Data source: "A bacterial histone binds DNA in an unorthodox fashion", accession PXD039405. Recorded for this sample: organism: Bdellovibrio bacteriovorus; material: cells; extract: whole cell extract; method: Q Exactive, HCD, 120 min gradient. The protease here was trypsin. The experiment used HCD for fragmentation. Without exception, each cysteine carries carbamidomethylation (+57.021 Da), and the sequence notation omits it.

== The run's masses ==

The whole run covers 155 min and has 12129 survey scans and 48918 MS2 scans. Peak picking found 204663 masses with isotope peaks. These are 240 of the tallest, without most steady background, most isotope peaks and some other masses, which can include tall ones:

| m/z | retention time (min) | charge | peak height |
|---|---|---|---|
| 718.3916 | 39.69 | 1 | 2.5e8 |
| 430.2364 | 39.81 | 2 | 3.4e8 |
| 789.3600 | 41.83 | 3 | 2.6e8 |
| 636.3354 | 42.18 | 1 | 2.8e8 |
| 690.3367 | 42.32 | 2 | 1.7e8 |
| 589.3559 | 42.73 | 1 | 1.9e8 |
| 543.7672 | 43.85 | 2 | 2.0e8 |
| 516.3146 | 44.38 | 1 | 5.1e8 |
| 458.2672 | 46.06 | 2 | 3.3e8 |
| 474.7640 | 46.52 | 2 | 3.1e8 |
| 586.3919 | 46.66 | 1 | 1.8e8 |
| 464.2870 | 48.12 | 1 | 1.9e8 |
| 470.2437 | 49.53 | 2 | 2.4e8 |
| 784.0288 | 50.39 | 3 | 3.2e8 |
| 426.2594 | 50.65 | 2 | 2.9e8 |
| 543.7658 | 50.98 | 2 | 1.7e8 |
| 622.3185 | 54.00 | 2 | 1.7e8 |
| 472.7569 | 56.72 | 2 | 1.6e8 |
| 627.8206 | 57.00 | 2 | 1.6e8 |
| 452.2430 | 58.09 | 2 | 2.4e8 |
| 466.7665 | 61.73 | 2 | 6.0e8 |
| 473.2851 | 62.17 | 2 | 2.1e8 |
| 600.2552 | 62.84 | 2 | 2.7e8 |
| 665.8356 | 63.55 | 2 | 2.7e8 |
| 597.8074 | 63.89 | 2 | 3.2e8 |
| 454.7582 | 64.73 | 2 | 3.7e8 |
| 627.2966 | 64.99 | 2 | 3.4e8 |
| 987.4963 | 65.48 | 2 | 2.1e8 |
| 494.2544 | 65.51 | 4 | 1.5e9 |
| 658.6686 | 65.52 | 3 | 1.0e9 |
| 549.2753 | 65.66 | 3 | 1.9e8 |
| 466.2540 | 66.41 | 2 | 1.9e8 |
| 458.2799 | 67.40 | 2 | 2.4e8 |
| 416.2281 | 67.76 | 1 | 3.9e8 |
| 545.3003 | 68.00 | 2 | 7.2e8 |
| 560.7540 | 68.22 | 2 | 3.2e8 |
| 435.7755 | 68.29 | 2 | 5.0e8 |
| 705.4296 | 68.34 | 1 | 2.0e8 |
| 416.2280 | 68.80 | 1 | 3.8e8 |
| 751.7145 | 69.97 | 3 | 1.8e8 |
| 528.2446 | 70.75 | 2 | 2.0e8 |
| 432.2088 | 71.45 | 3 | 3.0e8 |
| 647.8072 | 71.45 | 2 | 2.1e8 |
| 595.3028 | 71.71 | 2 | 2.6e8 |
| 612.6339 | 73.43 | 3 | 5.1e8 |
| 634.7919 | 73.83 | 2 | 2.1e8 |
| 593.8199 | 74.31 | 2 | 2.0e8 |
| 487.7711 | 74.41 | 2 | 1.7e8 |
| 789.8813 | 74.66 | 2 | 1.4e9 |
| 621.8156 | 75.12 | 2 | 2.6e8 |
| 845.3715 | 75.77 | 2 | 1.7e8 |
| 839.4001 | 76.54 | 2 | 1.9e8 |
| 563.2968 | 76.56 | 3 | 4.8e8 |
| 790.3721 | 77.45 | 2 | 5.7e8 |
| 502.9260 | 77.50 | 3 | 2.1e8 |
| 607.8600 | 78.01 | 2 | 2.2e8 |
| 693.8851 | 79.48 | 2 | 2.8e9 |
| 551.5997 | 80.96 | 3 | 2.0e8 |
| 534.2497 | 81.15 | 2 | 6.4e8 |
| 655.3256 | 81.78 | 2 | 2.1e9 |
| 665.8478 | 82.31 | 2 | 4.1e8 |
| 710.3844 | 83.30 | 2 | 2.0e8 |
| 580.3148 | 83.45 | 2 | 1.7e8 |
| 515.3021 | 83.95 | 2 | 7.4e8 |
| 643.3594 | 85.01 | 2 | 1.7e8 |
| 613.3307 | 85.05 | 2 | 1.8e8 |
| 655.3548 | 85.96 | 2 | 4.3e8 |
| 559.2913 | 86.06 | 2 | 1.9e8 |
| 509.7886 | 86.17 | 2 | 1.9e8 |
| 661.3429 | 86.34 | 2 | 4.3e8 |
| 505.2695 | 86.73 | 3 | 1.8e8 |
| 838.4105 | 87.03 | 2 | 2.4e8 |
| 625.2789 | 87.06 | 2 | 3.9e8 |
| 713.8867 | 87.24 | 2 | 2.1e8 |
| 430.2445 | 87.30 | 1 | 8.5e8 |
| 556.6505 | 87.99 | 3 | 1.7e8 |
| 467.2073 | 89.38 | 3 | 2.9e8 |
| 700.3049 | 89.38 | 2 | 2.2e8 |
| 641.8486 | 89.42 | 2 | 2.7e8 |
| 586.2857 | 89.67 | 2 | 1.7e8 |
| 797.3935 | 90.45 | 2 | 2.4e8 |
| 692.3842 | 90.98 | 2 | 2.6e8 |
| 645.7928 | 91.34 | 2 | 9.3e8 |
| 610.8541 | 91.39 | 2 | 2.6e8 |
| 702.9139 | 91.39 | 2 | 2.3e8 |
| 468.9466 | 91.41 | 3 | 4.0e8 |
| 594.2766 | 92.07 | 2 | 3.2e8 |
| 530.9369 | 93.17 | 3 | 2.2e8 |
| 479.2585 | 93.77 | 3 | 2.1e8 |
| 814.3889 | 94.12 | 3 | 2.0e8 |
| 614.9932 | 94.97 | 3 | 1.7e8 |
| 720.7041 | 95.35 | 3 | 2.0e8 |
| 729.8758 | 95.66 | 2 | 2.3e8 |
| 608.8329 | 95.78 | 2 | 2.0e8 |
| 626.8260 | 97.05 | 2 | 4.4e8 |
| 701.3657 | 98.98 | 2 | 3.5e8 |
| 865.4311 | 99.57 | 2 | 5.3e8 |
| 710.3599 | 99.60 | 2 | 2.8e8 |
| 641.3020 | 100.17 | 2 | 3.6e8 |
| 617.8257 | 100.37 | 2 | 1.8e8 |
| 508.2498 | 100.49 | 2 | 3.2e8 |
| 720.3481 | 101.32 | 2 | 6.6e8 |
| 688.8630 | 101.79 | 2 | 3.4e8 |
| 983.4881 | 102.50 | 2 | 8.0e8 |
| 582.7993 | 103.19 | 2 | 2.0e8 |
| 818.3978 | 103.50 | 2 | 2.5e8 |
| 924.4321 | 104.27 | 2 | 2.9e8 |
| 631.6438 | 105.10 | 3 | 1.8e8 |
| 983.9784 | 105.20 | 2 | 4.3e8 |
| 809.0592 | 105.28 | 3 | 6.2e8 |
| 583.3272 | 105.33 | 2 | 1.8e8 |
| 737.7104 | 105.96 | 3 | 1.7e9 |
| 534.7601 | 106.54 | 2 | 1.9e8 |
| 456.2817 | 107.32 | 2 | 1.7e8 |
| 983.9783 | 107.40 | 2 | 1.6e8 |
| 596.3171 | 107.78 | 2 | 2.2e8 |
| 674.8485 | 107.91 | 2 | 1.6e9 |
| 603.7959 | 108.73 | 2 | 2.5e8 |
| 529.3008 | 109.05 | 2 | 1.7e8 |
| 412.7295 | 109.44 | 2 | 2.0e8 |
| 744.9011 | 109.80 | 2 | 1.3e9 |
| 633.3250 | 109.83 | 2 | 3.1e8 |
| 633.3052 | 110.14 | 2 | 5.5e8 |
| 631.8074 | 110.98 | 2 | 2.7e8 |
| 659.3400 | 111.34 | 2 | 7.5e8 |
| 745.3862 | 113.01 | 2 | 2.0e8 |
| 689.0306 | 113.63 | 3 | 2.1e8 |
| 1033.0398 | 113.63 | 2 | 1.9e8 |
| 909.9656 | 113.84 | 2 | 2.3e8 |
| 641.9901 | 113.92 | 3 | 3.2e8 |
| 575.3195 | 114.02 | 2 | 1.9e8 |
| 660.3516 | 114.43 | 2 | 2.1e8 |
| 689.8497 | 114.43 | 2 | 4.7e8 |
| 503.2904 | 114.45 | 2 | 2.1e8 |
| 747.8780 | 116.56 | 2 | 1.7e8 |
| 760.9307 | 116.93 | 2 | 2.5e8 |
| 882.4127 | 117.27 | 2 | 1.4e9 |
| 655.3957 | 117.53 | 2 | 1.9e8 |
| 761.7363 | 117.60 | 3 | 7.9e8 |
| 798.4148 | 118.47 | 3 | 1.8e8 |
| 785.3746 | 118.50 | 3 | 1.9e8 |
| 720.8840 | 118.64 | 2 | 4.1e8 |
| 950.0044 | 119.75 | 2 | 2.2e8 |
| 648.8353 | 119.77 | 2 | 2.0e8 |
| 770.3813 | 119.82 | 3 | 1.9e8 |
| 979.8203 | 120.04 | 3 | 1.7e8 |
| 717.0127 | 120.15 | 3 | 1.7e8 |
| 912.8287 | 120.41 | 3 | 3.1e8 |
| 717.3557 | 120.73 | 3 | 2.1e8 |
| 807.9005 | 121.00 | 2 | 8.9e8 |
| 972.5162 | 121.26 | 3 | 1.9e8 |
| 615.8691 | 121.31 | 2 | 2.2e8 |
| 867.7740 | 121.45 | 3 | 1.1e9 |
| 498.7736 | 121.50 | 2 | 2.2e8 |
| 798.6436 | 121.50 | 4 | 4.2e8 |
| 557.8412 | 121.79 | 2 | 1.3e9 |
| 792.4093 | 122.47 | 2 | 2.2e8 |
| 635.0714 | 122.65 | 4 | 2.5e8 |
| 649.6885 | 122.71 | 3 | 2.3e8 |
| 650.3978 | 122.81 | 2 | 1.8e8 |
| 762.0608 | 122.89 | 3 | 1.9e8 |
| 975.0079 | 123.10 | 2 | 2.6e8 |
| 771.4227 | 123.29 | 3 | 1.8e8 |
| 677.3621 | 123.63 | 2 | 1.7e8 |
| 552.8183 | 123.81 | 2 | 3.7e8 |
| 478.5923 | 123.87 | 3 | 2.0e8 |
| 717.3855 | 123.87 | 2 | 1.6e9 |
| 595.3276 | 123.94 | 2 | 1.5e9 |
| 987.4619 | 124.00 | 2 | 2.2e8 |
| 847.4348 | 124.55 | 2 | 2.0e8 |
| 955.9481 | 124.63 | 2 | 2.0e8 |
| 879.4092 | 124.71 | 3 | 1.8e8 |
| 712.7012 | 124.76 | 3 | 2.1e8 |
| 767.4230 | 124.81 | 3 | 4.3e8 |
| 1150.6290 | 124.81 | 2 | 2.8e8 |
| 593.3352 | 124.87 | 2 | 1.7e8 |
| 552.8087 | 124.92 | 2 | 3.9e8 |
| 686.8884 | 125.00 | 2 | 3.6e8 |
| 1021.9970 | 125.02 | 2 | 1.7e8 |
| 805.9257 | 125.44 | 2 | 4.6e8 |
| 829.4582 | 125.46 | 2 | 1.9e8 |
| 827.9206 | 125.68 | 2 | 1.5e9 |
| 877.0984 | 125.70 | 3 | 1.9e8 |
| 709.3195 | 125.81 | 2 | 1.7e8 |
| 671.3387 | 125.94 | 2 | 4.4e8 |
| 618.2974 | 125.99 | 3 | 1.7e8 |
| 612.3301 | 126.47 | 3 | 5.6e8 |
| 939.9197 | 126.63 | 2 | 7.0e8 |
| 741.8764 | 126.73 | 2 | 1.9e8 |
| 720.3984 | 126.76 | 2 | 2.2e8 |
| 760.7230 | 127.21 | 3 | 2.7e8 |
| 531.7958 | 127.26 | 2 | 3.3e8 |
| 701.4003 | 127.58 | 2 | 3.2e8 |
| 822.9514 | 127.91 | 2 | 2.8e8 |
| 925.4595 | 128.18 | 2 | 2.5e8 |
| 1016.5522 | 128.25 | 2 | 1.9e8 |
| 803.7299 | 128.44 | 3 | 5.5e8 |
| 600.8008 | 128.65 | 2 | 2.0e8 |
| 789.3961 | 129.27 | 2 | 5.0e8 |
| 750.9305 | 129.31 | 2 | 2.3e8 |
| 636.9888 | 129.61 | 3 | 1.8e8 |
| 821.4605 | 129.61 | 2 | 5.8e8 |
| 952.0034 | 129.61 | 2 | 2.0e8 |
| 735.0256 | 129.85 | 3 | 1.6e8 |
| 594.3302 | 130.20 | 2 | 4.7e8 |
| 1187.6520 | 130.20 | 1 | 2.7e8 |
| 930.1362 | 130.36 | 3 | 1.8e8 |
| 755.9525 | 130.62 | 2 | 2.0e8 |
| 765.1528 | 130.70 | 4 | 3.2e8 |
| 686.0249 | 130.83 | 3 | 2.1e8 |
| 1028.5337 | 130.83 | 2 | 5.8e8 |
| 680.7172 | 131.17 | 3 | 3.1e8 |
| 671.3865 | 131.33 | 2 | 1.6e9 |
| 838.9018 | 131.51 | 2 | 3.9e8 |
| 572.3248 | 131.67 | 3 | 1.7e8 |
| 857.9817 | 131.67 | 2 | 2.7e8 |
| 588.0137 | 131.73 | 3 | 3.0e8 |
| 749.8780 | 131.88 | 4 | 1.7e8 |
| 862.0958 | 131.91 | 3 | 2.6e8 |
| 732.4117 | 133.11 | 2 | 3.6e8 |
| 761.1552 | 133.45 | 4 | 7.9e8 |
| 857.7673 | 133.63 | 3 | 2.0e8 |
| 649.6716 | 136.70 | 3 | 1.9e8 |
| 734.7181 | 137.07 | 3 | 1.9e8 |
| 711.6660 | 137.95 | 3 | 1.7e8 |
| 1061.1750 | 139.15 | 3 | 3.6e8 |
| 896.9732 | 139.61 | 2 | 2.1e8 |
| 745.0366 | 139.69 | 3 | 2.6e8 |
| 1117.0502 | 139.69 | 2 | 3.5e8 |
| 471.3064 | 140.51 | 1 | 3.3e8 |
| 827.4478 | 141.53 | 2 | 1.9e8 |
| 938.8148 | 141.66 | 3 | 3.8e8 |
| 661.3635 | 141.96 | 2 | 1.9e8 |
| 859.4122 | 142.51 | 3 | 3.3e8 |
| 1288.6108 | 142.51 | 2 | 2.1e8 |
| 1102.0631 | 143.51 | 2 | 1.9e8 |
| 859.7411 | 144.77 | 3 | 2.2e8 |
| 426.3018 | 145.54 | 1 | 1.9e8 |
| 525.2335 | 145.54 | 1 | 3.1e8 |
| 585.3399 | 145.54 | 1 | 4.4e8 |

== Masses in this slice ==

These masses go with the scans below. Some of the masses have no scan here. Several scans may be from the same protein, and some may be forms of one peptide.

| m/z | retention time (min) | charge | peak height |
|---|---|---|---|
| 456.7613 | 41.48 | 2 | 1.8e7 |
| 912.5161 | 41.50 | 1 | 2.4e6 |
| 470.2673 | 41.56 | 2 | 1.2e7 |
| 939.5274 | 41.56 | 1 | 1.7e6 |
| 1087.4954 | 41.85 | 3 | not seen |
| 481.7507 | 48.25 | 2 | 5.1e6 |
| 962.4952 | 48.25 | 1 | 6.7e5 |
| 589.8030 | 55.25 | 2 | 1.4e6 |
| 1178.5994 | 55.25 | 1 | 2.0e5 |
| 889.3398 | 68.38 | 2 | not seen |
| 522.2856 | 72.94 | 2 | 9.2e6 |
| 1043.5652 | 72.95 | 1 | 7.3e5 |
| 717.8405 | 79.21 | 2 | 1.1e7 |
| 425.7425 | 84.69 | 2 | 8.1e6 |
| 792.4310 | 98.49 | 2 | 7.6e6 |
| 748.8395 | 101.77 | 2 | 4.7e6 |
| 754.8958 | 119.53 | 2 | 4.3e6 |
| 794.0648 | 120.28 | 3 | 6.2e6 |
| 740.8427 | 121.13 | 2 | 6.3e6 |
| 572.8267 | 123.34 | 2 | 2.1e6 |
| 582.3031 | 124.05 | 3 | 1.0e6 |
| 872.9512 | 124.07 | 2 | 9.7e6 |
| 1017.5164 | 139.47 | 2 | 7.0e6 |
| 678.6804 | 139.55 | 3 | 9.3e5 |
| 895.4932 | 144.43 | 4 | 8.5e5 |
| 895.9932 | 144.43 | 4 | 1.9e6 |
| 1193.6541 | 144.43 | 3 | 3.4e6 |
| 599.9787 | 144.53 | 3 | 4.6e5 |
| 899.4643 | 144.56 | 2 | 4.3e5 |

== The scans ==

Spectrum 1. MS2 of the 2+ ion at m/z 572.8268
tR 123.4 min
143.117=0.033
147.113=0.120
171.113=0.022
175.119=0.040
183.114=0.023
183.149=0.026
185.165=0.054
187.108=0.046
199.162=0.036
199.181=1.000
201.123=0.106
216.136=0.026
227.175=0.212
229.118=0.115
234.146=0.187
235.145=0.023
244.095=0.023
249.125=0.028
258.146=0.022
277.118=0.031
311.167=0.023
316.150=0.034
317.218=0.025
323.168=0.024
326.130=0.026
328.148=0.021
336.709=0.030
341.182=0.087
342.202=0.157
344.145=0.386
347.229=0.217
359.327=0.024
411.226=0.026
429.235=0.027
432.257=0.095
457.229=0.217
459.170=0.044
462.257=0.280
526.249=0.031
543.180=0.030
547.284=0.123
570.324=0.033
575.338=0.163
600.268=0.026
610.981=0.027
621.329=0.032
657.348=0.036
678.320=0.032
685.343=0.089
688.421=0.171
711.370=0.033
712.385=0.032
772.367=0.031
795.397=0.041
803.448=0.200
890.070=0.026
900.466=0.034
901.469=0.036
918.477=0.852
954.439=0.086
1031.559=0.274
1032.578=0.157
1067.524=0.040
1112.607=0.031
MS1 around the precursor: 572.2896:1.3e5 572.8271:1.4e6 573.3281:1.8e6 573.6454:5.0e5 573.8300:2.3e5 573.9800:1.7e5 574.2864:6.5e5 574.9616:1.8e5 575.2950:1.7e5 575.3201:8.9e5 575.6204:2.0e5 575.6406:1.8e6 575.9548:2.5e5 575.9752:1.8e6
What each peak is: 199.181 a2, 918.477 y8, 344.145 int(IDD), 462.257 y4, 1031.559 y9, 347.229 y3, 457.229 b4, 227.175 b2, 803.448 y7, 234.146 y2, 688.421 y6, 575.338 y5, 342.202 b3, 147.113 y1, 229.118 int(ID), 201.123 int(LS), 901.469 y8-H2O+i, 900.466 y8-H2O, 316.150 int(DLS), 429.235 a4, 216.136 y2-H2O, 183.114 int(LS-H2O)
Match: IIDDILDLSK, 75%; alternatively LIDDILDISK, 20%

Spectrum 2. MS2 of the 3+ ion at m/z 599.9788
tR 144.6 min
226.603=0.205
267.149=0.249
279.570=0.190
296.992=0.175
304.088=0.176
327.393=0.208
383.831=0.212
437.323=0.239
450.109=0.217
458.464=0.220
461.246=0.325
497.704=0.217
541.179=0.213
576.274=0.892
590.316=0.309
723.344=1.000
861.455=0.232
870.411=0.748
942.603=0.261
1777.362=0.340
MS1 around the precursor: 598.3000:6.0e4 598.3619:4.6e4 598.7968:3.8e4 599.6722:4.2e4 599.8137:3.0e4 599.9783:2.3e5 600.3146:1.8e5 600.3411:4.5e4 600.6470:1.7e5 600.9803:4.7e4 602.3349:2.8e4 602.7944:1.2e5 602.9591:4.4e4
What each peak is: 723.344 y6, 576.274 y5, 870.411 y7, 461.246 y4
Match: LLQEVLTMFFDQASR, 90%

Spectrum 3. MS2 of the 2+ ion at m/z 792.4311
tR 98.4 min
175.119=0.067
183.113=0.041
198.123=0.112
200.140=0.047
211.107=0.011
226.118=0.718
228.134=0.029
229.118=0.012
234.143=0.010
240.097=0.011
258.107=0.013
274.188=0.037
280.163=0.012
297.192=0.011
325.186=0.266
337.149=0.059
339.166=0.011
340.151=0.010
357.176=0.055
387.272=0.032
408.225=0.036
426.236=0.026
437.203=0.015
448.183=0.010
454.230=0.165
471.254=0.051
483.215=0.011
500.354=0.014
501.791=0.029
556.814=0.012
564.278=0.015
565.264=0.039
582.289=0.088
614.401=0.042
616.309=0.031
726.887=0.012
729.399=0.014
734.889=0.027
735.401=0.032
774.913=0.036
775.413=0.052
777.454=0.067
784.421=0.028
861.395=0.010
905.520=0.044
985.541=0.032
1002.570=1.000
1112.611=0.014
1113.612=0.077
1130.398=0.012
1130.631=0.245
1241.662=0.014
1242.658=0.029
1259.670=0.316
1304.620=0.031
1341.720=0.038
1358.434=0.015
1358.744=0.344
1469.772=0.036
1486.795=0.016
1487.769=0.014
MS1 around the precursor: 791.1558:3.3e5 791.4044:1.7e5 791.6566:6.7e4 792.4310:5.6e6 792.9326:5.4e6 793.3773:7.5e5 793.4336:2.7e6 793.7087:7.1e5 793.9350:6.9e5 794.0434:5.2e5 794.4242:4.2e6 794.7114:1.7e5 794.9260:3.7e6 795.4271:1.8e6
What each peak is: 1002.570 y8, 226.118 b2, 1358.744 y11, 1259.670 y10, 325.186 b3, 1130.631 y9, 454.230 b4, 198.123 a2, 582.289 b5, 1113.612 y9-NH3, 175.119 y1, 777.454 y6, 357.176 int(QVE), 200.140 int(QV-CO), 905.520 y7, 614.401 y5, 565.264 b5-NH3, 1341.720 y11-NH3, 274.188 y2, 1469.772 y12-NH3, 735.401 y12-NH3^2, 985.541 y8-NH3, 387.272 y3, 616.309 int(PQYNL), 501.791 y8^2, 1242.658 y10-NH3, 228.134 int(QV), 734.889 y12-H2O^2, 426.236 a4, 1486.795 y12, 437.203 b4-NH3, 564.278 b5-H2O, 1241.662 y10-H2O, 500.354 y4, 258.107 int(EQ), 229.118 int(VE), 339.166 int(QVE-H2O), 297.192 a3, 211.107 int(VE-H2O), 240.097 int(EQ-H2O)
Match: PQVEQPQYNLLVR, 99%

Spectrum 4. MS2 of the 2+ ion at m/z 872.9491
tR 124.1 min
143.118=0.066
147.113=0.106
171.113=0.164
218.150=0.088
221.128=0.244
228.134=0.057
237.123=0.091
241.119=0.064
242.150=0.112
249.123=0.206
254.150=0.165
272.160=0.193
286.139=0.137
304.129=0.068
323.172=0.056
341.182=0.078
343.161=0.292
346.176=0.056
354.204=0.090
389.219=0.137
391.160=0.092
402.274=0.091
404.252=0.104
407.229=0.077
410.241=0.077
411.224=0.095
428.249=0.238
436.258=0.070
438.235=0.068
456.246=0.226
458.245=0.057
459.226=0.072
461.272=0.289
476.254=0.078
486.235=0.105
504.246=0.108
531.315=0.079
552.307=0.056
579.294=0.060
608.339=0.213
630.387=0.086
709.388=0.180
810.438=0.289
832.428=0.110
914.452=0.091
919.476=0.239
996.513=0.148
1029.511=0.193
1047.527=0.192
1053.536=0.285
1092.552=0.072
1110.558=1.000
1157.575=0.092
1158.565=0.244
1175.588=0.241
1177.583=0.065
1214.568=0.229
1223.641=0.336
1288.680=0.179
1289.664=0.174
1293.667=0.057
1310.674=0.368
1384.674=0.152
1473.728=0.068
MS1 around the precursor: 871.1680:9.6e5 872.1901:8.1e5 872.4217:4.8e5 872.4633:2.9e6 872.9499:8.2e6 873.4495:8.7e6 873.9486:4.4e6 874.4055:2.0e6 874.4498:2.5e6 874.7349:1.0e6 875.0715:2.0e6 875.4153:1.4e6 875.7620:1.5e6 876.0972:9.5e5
What each peak is: 1110.558 y11, 1310.674 y13, 1223.641 y12, 810.438 y8, 461.272 y5, 1053.536 y10, 221.128 int(TF-CO), 608.339 y6, 249.123 int(TF), 272.160 b3, 709.388 y7, 254.150 b3-H2O, 171.113 b2, 996.513 y9, 504.246 b5-H2O, 147.113 y1, 404.252 y4, 1092.552 y11-H2O, 1473.728 y14, 143.118 a2, 228.134 int(LGG)
Match: IGTYSLGGWTTFGGTVK, 99%

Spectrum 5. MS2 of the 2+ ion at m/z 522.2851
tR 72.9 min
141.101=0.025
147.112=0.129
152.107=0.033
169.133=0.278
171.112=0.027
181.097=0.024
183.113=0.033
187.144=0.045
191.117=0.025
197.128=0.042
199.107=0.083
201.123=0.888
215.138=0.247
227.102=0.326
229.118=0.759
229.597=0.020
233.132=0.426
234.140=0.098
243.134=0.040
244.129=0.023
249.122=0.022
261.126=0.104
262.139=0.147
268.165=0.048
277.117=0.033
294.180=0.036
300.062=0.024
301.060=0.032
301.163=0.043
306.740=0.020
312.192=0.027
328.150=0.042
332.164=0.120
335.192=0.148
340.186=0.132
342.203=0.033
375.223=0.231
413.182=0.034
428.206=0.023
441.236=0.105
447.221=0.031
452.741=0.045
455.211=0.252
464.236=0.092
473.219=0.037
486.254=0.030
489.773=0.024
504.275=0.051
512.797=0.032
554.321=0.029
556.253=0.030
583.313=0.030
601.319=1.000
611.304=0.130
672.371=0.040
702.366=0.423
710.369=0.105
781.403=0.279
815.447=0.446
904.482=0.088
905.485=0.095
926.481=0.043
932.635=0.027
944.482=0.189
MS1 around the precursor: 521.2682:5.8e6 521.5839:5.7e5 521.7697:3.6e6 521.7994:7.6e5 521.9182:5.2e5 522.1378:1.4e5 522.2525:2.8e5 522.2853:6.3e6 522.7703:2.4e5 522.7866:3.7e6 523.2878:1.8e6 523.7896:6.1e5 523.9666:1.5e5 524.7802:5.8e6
What each peak is: 601.319 y5, 201.123 a2, 229.118 b2, 815.447 y7, 702.366 y6, 227.102 int(PE), 455.211 int(PEID), 215.138 int(IT), 375.223 y3, 262.139 y2, 340.186 int(PEI), 147.112 y1, 441.236 int(EITP), 464.236 y8-NH3^2, 199.107 int(TP), 187.144 int(IT-CO), 926.481 y8-H2O, 301.163 y5^2, 328.150 int(TPE), 197.128 int(IT-H2O), 243.134 int(EI), 294.180 int(ITP-H2O), 342.203 b3, 583.313 y5-H2O, 486.254 y4-H2O, 171.112 int(TP-CO), 312.192 int(ITP), 181.097 int(TP-H2O), 244.129 y2-H2O
Match: VEITPEIDK, 99%

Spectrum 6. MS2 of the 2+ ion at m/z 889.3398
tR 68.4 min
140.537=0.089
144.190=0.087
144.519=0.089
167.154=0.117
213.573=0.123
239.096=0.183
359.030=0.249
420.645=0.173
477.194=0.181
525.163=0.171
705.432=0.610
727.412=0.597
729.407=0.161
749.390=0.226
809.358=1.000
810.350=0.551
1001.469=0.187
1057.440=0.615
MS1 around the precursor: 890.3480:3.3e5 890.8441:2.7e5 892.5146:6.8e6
What each peak is: -
Match: none found

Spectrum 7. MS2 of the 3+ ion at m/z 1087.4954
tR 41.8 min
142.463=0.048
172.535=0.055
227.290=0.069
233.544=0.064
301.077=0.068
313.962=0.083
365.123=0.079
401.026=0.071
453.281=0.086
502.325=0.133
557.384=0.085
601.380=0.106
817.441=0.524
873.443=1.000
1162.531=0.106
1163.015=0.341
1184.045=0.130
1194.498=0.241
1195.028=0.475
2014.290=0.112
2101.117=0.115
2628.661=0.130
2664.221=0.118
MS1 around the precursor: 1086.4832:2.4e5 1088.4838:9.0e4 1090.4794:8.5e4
What each peak is: -
Match: no confident match

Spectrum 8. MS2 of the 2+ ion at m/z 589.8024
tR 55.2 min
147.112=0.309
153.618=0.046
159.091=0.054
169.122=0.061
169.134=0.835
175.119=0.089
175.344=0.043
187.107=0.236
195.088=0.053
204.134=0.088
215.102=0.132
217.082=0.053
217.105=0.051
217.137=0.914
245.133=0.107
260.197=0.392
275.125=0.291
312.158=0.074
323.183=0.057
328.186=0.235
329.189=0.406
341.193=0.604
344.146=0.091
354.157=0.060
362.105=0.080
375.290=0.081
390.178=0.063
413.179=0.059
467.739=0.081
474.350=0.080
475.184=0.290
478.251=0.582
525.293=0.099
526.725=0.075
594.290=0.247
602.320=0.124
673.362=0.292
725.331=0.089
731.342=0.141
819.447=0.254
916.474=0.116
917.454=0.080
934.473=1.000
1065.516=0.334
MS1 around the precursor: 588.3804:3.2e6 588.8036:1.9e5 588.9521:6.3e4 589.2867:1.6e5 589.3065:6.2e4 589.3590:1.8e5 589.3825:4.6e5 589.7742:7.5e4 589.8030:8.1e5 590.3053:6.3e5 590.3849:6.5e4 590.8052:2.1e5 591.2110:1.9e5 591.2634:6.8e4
What each peak is: 934.473 y8, 217.137 a2, 341.193 y3, 478.251 y4, 1065.516 y9, 147.112 y1, 275.125 int(HH), 475.184 b4, 819.447 y7, 187.107 y2-NH3, 245.133 b2, 344.146 int(DDL), 204.134 y2, 467.739 y8^2, 917.454 y8-NH3, 323.183 y3-H2O, 195.088 int(HG)
Match: IMDDLIHHGK, 99%

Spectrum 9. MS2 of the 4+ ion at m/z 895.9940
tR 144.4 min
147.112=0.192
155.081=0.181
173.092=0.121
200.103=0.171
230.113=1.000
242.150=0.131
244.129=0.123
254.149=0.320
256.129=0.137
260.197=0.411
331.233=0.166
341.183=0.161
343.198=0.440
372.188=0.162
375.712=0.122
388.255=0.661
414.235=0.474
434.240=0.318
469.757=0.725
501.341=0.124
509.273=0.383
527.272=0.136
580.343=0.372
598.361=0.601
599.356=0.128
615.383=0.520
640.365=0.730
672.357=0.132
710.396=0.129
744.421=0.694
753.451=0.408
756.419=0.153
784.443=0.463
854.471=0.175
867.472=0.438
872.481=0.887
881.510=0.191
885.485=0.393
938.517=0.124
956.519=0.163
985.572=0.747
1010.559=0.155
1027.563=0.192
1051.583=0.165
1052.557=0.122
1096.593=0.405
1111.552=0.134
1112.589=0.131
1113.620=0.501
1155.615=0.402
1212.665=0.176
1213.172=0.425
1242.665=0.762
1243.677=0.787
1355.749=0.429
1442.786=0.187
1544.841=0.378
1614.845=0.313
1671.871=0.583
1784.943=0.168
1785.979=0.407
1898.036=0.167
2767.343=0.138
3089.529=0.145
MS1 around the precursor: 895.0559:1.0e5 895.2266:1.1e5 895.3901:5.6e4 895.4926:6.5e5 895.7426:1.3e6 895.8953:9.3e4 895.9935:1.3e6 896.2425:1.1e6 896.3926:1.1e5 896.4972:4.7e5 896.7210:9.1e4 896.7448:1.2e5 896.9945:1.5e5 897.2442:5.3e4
What each peak is: 230.113 b2, 872.481 y8, 1243.677 y11+i, 1242.665 y11, 985.572 y9, 744.421 y7, 388.255 y4, 598.361 b6, 1671.871 y16, 615.383 y6, 1113.620 y10, 414.235 b4, 784.443 b7, 343.198 b3, 867.472 b8-H2O, 1355.749 y12, 1213.172 y24^2+i, 260.197 y2, 1096.593 y10-NH3, 1155.615 b11, 885.485 b8, 580.343 b6-H2O, 254.149 int(PGV), 1614.845 y15, 147.112 y1, 1027.563 b10, 1442.786 y13, 155.081 int(PG), 1212.665 y24^2, 854.471 y8-H2O, 200.103 int(AQ), 1784.943 y17, 1898.036 y18, 331.233 y3, 956.519 b9, 372.188 int(TAAQ), 341.183 int(PGVS), 242.150 int(QL), 938.517 b9-H2O, 501.341 y5, 244.129 int(TAA), 173.092 int(TA)
Match: TQLALAWTAAQPGVSSVILGATSIEQLQENLGALK picked at isotope +2, 99%

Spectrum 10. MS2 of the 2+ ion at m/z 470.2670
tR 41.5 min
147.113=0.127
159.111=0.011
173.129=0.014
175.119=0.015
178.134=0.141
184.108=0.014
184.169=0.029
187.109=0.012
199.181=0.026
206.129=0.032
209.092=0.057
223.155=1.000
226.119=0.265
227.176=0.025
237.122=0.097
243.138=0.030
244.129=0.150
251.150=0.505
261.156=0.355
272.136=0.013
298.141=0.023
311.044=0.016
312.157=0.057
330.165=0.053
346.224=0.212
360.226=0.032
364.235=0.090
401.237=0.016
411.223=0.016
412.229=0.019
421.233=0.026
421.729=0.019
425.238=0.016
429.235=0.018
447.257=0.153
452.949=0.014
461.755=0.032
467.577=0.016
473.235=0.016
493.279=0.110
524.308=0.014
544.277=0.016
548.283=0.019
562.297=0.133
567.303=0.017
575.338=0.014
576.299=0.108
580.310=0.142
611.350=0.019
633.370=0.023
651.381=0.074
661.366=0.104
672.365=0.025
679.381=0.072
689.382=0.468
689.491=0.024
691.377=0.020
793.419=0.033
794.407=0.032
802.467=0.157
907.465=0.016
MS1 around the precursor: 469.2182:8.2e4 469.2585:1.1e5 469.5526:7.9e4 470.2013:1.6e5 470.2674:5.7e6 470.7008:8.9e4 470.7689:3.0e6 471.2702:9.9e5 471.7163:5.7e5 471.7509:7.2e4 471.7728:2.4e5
What each peak is: 223.155 a2, 251.150 b2, 689.382 y6, 261.156 y2, 346.224 b3-H2O, 802.467 y7, 447.257 y4, 244.129 y2-NH3, 580.310 b5, 562.297 b5-H2O, 147.113 y1, 493.279 b4, 576.299 y5, 661.366 b6-H2O, 364.235 b3, 651.381 a6, 679.381 b6, 312.157 int(LES-H2O), 330.165 int(LES), 793.419 b7, 360.226 y3, 461.755 p-NH3^2, 199.181 int(IL-CO), 227.176 int(IL), 672.365 y6-NH3, 429.235 int(LESV), 187.109 int(SV), 159.111 int(SV-CO)
Match: HILESVNK, 99%

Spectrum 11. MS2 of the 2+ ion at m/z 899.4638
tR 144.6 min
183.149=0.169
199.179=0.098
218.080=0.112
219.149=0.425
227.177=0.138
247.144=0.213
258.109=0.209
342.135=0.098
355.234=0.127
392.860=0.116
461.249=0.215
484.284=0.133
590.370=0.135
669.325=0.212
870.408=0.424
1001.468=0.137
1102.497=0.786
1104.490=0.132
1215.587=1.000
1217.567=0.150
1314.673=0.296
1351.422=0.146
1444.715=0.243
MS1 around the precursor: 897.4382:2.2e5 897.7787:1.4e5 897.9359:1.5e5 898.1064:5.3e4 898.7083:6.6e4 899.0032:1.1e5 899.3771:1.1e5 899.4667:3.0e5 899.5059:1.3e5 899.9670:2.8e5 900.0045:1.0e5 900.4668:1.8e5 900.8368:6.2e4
What each peak is: 1215.587 y10, 1102.497 y9, 870.408 y7, 1314.673 y11, 461.249 y4, 258.109 int(QE), 227.177 b2, 1001.468 y8, 484.284 b4, 355.234 b3, 199.179 a2
Match: LLQEVLTMFFDQASR, 99%

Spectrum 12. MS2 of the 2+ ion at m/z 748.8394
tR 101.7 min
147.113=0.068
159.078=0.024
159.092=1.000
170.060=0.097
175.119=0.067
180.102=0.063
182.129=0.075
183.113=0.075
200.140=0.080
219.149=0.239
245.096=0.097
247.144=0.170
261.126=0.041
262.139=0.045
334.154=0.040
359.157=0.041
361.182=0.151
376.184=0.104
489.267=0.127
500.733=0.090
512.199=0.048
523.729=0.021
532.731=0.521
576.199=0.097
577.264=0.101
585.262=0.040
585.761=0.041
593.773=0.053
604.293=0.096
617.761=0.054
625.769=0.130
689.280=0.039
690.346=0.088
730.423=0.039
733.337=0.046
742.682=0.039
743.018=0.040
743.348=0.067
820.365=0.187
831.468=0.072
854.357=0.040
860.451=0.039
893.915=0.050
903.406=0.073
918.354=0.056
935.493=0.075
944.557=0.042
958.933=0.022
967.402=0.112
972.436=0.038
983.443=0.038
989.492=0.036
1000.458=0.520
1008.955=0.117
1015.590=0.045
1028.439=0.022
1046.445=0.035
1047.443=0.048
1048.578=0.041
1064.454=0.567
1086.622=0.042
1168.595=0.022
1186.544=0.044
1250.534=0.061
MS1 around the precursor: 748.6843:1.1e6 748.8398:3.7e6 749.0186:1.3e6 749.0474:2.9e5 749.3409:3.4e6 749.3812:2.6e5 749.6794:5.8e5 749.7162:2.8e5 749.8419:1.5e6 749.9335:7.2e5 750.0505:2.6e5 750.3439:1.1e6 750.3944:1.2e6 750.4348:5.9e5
What each peak is: 159.092 Imm-W, 1064.454 y9, 532.731 y9^2, 1000.458 y9-CH4SO, 219.149 a2, 820.365 y7, 247.144 b2, 625.769 y10^2, 489.267 y4, 967.402 y8, 376.184 y3, 576.199 int(PM[Oxidation]SED), 245.096 int(PM[Oxidation]), 604.293 y5, 500.733 y9-CH4SO^2, 903.406 y8-CH4SO, 147.113 y1, 1250.534 y10, 593.773 y10-CH4SO^2, 733.337 y6, 262.139 y2, 359.157 y3-NH3, 334.154 int(FW), 689.280 int(PM[Oxidation]SEDI), 1046.445 y9-H2O, 523.729 y9-H2O^2
Match: VFWPM[Oxidation]SEDINDK, 99%

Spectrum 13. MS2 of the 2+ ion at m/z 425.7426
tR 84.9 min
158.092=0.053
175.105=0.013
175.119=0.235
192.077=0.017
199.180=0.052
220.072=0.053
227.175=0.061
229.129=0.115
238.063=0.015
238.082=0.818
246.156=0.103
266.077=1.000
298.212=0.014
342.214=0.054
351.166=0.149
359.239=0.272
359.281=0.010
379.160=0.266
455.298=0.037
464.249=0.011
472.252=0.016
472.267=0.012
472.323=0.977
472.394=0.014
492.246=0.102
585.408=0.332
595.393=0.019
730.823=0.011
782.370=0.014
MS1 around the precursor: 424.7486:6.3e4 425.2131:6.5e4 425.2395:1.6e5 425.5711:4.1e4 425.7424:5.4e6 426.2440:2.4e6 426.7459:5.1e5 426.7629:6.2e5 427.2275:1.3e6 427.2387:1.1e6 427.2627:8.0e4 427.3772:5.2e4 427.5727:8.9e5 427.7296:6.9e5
What each peak is: 472.323 y4, 359.239 y3, 379.160 b3, 175.119 y1, 351.166 a3, 229.129 y2-NH3, 246.156 y2, 492.246 b4, 227.175 int(LI), 342.214 y3-NH3, 158.092 y1-NH3, 199.180 int(LI-CO), 455.298 y4-NH3, 298.212 int(LIA), 464.249 a4
Match: QYSLIAR, 45%; alternatively QYSLLAR, 45%

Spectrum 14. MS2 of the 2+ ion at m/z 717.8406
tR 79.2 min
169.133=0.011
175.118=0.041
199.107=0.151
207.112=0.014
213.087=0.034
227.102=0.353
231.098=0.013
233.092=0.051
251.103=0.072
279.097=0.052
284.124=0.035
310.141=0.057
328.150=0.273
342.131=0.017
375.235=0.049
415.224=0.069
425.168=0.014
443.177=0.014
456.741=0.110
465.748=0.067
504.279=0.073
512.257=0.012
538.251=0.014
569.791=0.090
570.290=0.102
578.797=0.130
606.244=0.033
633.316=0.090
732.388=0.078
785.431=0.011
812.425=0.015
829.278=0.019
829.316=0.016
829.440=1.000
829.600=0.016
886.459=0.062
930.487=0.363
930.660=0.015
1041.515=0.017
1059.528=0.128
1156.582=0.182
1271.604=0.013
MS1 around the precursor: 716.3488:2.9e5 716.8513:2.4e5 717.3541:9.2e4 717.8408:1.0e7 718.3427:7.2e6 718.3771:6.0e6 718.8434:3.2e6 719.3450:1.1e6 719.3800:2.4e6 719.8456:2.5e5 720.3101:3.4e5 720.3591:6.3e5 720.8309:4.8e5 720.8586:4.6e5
What each peak is: 829.440 y7, 930.487 y8, 227.102 int(PE), 328.150 int(PET), 1156.582 y10, 199.107 int(TP), 578.797 y10^2, 1059.528 y9, 456.741 y8-H2O^2, 570.290 y10-H2O^2+i, 633.316 y5, 569.791 y10-H2O^2, 732.388 y6, 504.279 y4, 251.103 a2, 415.224 y7^2, 465.748 y8^2, 310.141 int(PET-H2O), 279.097 b2, 375.235 y3, 175.118 y1, 213.087 int(DP), 606.244 b5, 1041.515 y9-H2O, 342.131 int(DPE), 443.177 int(DPET), 1271.604 y11, 231.098 int(ET)
Match: YDPETPVEETVR, 99%

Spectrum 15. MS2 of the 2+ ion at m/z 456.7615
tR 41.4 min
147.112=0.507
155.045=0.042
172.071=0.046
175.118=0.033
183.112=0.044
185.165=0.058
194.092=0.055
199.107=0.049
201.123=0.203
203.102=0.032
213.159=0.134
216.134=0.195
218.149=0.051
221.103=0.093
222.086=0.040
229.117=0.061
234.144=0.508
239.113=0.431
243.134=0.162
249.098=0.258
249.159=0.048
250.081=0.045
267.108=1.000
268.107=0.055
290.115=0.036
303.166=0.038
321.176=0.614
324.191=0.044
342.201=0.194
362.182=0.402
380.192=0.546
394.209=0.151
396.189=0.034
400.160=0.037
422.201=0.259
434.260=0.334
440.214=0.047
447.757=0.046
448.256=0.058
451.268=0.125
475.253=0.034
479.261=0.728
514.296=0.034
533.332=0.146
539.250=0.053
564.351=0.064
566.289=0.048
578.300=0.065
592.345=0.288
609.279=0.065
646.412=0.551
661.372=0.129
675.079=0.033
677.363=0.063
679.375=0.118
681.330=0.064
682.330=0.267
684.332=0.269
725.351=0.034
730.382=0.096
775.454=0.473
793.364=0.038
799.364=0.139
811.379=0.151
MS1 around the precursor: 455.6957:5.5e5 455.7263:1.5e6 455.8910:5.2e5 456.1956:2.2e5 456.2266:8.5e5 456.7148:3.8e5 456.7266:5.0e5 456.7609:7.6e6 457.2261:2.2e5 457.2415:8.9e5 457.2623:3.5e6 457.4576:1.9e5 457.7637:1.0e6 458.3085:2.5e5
What each peak is: 267.108 b2, 479.261 b4, 321.176 y3, 646.412 y6, 380.192 b3, 234.144 y2, 147.112 y1, 775.454 y7, 239.113 a2, 362.182 b3-H2O, 434.260 y4, 592.345 b5, 249.098 b2-H2O, 201.123 int(IS), 216.134 y2-H2O, 342.201 int(ELV), 243.134 int(EL), 533.332 y5, 213.159 int(LV), 451.268 a4, 679.375 b6, 564.351 a5, 185.165 int(LV-CO), 447.757 p-H2O^2, 183.112 int(IS-H2O), 324.191 int(ELV-H2O), 303.166 y3-H2O
Match: HELVISSK, 99%

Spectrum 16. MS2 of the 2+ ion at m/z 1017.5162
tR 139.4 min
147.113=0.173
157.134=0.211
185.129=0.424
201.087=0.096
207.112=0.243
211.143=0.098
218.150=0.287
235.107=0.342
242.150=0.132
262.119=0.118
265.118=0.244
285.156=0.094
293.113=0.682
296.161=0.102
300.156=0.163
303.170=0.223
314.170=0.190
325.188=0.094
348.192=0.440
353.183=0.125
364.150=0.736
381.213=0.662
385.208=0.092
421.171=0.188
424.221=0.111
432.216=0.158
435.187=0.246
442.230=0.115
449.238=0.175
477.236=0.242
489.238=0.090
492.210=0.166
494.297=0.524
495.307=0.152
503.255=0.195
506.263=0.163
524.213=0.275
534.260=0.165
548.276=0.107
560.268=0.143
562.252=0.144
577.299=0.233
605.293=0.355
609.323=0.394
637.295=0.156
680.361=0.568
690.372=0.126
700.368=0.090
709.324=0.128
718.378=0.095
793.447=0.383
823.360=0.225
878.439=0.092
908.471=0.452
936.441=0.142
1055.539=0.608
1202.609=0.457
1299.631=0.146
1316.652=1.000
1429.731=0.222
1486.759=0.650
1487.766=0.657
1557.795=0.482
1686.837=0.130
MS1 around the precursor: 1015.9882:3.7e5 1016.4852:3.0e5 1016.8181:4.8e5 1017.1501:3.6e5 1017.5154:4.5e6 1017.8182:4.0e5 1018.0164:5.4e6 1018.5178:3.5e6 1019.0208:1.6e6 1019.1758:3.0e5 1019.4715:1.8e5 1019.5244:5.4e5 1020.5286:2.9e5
What each peak is: 1316.652 y11, 364.150 int(AYE), 293.113 int(YE), 381.213 y3, 1487.766 y13+i, 1486.759 y13, 1055.539 y9, 680.361 y6, 494.297 y4, 1557.795 y14, 1202.609 y10, 908.471 y8, 348.192 b3, 185.129 b2, 609.323 y5, 793.447 y7, 605.293 b6, 235.107 int(AY), 218.150 y2, 524.213 int(NFFD), 435.187 int(AYEA), 265.118 int(YE-CO), 207.112 int(AY-CO), 477.236 b4, 577.299 a6, 1429.731 y12, 157.134 a2, 421.171 int(YEAG), 449.238 a4, 147.113 y1, 300.156 int(DIA), 1299.631 y11-NH3, 242.150 int(AGI), 1686.837 y15, 262.119 int(NF), 548.276 b5, 201.087 int(EA), 718.378 b7, 285.156 int(GIN), 700.368 b7-H2O
Match: LAYEAGINFFDIADIYAK, 99%

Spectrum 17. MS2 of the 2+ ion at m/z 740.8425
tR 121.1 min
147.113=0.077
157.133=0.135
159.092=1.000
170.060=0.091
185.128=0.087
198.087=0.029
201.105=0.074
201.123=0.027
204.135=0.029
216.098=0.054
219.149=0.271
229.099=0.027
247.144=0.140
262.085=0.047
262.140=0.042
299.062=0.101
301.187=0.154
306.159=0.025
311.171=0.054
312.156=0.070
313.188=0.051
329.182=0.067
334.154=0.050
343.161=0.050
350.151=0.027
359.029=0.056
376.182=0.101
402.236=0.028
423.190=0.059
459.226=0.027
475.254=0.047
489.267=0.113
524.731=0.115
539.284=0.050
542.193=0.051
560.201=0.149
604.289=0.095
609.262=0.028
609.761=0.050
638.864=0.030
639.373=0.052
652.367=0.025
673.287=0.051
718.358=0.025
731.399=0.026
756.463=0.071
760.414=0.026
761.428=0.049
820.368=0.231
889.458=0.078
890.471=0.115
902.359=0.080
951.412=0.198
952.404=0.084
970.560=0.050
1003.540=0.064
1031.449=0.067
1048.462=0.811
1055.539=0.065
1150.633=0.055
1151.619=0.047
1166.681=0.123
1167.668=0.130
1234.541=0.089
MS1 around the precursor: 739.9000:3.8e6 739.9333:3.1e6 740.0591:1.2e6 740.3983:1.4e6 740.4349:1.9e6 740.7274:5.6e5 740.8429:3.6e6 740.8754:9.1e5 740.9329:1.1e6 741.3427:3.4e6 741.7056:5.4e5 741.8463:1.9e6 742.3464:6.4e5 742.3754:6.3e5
Against scan 12, this peptide measures about 15.99 Da lighter. Shared peaks include scan 12's b2, y1, y2, y3, y4, y5 and y7. Shifted by that mass, divided by the ion's charge: scan 12's y8 to 951.412, y9 to 1048.462, y9^2 to 524.731, y10 to 1234.541.
What each peak is: 159.092 Imm-W, 1048.462 y9, 219.149 a2, 820.368 y7, 951.412 y8, 560.201 int(PMSED), 247.144 b2, 524.731 y9^2, 489.267 y4, 376.182 y3, 604.289 y5, 1234.541 y10, 147.113 y1, 201.105 int(PM-CO), 673.287 int(PMSEDI), 343.161 int(DIN), 334.154 int(FW), 262.140 y2, 609.262 y10-NH3^2, 229.099 int(PM), 306.159 int(FW-CO)
Match: VFWPMSEDINDK, 99%
Probable co-eluting peptide: AIQPVDVGAILTPGK (2+), giving 185.128 b2, 204.135 y2, 301.187 y3, 313.188 b3, 402.236 y4, 756.463 y8, 970.560 y10, 1166.681 y12

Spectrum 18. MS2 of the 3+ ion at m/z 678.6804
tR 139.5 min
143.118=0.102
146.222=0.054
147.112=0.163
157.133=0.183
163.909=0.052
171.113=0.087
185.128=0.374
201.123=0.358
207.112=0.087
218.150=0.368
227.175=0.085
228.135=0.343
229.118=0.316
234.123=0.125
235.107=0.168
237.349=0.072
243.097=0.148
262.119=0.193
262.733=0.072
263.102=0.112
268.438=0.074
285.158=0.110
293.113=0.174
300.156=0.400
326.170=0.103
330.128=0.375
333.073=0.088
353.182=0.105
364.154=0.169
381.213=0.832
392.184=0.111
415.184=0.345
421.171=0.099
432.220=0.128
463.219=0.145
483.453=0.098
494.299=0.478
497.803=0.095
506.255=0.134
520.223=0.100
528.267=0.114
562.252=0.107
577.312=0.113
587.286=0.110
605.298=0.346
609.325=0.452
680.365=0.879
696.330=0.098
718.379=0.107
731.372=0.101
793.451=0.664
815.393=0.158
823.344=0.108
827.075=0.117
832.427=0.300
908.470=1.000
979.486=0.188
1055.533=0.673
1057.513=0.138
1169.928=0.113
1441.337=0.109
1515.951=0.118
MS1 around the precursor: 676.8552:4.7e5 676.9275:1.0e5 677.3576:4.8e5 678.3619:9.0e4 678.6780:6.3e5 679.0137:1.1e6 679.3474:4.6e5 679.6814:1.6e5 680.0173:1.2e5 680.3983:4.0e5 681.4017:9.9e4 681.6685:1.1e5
Same neutral mass as scan 16, at another charge and at about the same time. The peaks in common include scan 16's y2, y3, y4, y5, y6, y7, y8 and y9.
What each peak is: 908.470 y8, 680.365 y6, 381.213 y3, 1055.533 y9, 793.451 y7, 494.299 y4, 609.325 y5, 300.156 int(DIA), 185.128 b2, 218.150 y2, 201.123 y2-NH3, 605.298 b6, 415.184 int(DIAD), 228.135 int(IN), 229.118 int(DI), 832.427 b8, 262.119 int(NF), 979.486 b9, 157.133 a2, 293.113 int(YE), 235.107 int(AY), 147.112 y1, 815.393 b8-NH3, 463.219 int(ADIY), 234.123 int(NF-CO), 528.267 y9^2, 263.102 int(FD), 392.184 int(DIY), 285.158 int(GIN), 587.286 b6-H2O, 718.379 b7, 143.118 int(GI-CO), 421.171 int(YEAG), 171.113 int(GI), 207.112 int(AY-CO)
Match: LAYEAGINFFDIADIYAK, 99%

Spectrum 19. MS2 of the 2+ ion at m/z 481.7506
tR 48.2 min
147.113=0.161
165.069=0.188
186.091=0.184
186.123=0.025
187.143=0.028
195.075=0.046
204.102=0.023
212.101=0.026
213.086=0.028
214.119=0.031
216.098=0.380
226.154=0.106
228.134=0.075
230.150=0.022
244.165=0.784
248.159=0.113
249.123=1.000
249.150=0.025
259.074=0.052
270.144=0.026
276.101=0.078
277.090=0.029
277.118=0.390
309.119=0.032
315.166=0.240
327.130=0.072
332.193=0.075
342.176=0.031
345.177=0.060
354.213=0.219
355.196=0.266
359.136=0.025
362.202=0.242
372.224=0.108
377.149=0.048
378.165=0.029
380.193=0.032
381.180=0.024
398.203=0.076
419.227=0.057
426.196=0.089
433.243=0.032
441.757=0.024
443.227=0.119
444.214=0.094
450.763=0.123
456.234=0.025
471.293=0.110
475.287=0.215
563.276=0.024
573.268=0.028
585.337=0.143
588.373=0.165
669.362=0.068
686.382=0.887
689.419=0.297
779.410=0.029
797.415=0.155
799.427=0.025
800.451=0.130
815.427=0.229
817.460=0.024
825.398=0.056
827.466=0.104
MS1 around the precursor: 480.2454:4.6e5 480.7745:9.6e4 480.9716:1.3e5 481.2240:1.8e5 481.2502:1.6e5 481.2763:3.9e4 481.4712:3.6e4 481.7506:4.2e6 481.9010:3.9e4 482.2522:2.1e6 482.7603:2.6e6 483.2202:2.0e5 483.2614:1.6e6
What each peak is: 249.123 a2, 686.382 y6, 244.165 y2, 277.118 b2, 216.098 int(TN), 355.196 y3-NH3, 315.166 int(TNV), 815.427 y7, 354.213 y3-H2O, 147.113 y1, 797.415 y7-H2O, 585.337 y5, 443.227 int(TNVQ), 471.293 y4, 372.224 y3, 226.154 y2-H2O, 228.134 int(VQ), 669.362 y6-NH3, 342.176 int(NVQ), 214.119 int(NV), 378.165 b3, 573.268 b5-H2O, 186.123 int(NV-CO)
Match: FETNVQPK, 99%

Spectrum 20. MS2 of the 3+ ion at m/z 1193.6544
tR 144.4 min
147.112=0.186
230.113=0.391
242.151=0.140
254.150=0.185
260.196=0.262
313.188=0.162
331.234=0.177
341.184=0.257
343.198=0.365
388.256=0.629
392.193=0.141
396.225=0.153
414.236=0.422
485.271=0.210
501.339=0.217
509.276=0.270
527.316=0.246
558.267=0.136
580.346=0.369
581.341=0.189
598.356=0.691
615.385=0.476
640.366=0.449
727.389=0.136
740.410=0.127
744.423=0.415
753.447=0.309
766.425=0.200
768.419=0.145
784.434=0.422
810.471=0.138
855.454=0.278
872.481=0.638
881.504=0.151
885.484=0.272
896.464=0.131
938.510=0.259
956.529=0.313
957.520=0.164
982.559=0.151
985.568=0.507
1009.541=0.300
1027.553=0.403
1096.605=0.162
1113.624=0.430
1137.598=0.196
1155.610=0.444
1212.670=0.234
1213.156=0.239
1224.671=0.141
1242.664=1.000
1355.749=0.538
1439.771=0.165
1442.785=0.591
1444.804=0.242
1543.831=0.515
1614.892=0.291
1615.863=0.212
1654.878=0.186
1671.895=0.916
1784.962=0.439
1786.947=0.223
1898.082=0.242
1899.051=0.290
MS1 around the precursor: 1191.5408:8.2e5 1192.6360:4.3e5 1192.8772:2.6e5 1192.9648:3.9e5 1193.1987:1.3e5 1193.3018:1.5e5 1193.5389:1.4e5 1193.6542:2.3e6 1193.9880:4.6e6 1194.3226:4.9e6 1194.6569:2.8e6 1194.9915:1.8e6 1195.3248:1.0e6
What each peak is: 1242.664 y11, 1671.895 y16, 598.356 b6, 872.481 y8, 388.256 y4, 1442.785 y13, 1355.749 y12, 1543.831 y14, 985.568 y9, 615.385 y6, 1155.610 b11, 1784.962 y17, 1113.624 y10, 414.236 b4, 784.434 b7, 744.423 y7, 1027.553 b10, 230.113 b2, 580.346 b6-H2O, 343.198 b3, 956.529 b9, 1009.541 b10-H2O, 855.454 y8-NH3, 885.484 b8, 260.196 y2, 938.510 b9-H2O, 341.184 int(PGVS), 527.316 b5, 1212.670 y24^2, 501.339 y5, 766.425 b7-H2O, 1137.598 b11-H2O, 147.112 y1, 1654.878 y16-NH3, 254.150 int(PGV), 331.234 y3, 313.188 int(QLA), 1096.605 y10-NH3, 396.225 b4-H2O, 1224.671 y11-H2O, 242.151 int(QL), 727.389 y7-NH3
Match: TQLALAWTAAQPGVSSVILGATSIEQLQENLGALK, 99%

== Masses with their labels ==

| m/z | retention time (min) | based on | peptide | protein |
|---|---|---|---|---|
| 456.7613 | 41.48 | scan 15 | HELVISSK | Potassium voltage-gated channel, shaker-related subfamily, beta member (Q6MHN8) |
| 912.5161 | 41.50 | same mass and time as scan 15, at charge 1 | HELVISSK | Potassium voltage-gated channel, shaker-related subfamily, beta member (Q6MHN8) |
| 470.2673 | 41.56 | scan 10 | HILESVNK | Potassium voltage-gated channel, shaker-related subfamily, beta member (Q6MHN8) |
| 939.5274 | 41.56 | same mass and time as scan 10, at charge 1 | HILESVNK | Potassium voltage-gated channel, shaker-related subfamily, beta member (Q6MHN8) |
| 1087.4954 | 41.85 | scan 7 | not assigned | - |
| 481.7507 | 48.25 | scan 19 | FETNVQPK | Potassium voltage-gated channel, shaker-related subfamily, beta member (Q6MHN8) |
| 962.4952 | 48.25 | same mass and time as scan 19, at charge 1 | FETNVQPK | Potassium voltage-gated channel, shaker-related subfamily, beta member (Q6MHN8) |
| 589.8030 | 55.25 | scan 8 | IMDDLIHHGK | Potassium voltage-gated channel, shaker-related subfamily, beta member (Q6MHN8) |
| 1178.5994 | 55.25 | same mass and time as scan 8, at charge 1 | IMDDLIHHGK | Potassium voltage-gated channel, shaker-related subfamily, beta member (Q6MHN8) |
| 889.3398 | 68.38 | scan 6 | not assigned | - |
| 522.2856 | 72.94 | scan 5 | VEITPEIDK | Potassium voltage-gated channel, shaker-related subfamily, beta member (Q6MHN8) |
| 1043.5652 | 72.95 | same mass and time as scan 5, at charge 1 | VEITPEIDK | Potassium voltage-gated channel, shaker-related subfamily, beta member (Q6MHN8) |
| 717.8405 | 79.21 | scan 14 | YDPETPVEETVR | Potassium voltage-gated channel, shaker-related subfamily, beta member (Q6MHN8) |
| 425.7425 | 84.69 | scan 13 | QYSLIAR (I or L uncertain) | a variant or close relative of Potassium voltage-gated channel, shaker-related subfamily, beta member (Q6MHN8) |
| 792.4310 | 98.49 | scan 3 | PQVEQPQYNLLVR | Potassium voltage-gated channel, shaker-related subfamily, beta member (Q6MHN8) |
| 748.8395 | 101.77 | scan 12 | VFWPM[Oxidation]SEDINDK | Potassium voltage-gated channel, shaker-related subfamily, beta member (Q6MHN8) |
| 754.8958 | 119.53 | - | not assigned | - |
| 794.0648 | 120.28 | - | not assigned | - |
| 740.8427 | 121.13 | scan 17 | VFWPMSEDINDK | Potassium voltage-gated channel, shaker-related subfamily, beta member (Q6MHN8) |
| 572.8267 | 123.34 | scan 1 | IIDDILDLSK (I or L uncertain) | histidine kinase (Q6MM20) |
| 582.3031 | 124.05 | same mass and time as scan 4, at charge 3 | IGTYSLGGWTTFGGTVK | Potassium voltage-gated channel, shaker-related subfamily, beta member (Q6MHN8) |
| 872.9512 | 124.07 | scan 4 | IGTYSLGGWTTFGGTVK | Potassium voltage-gated channel, shaker-related subfamily, beta member (Q6MHN8) |
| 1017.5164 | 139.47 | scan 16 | LAYEAGINFFDIADIYAK | Potassium voltage-gated channel, shaker-related subfamily, beta member (Q6MHN8) |
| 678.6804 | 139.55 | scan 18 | LAYEAGINFFDIADIYAK | Potassium voltage-gated channel, shaker-related subfamily, beta member (Q6MHN8) |
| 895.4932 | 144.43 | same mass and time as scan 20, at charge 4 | TQLALAWTAAQPGVSSVILGATSIEQLQENLGALK | Potassium voltage-gated channel, shaker-related subfamily, beta member (Q6MHN8) |
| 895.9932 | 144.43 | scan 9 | TQLALAWTAAQPGVSSVILGATSIEQLQENLGALK picked at isotope +2 | Potassium voltage-gated channel, shaker-related subfamily, beta member (Q6MHN8) |
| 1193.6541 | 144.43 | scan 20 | TQLALAWTAAQPGVSSVILGATSIEQLQENLGALK | Potassium voltage-gated channel, shaker-related subfamily, beta member (Q6MHN8) |
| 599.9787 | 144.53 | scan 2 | LLQEVLTMFFDQASR | histidine kinase (Q6MM20) |
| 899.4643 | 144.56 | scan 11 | LLQEVLTMFFDQASR | histidine kinase (Q6MM20) |

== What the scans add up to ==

- Scans 1, 2 and 11: 2 peptides of histidine kinase (Bd1828, Q6MM20). These scans cover residues 401-410 and 428-442 of its 720 residues.
- Scans 3, 4, 5, 8, 9, 10, 12, 13, 14, 15, 16, 17, 18, 19 and 20: 12 peptides of Potassium voltage-gated channel, shaker-related subfamily, beta member (Bd3502, Q6MHN8) or of its close relatives.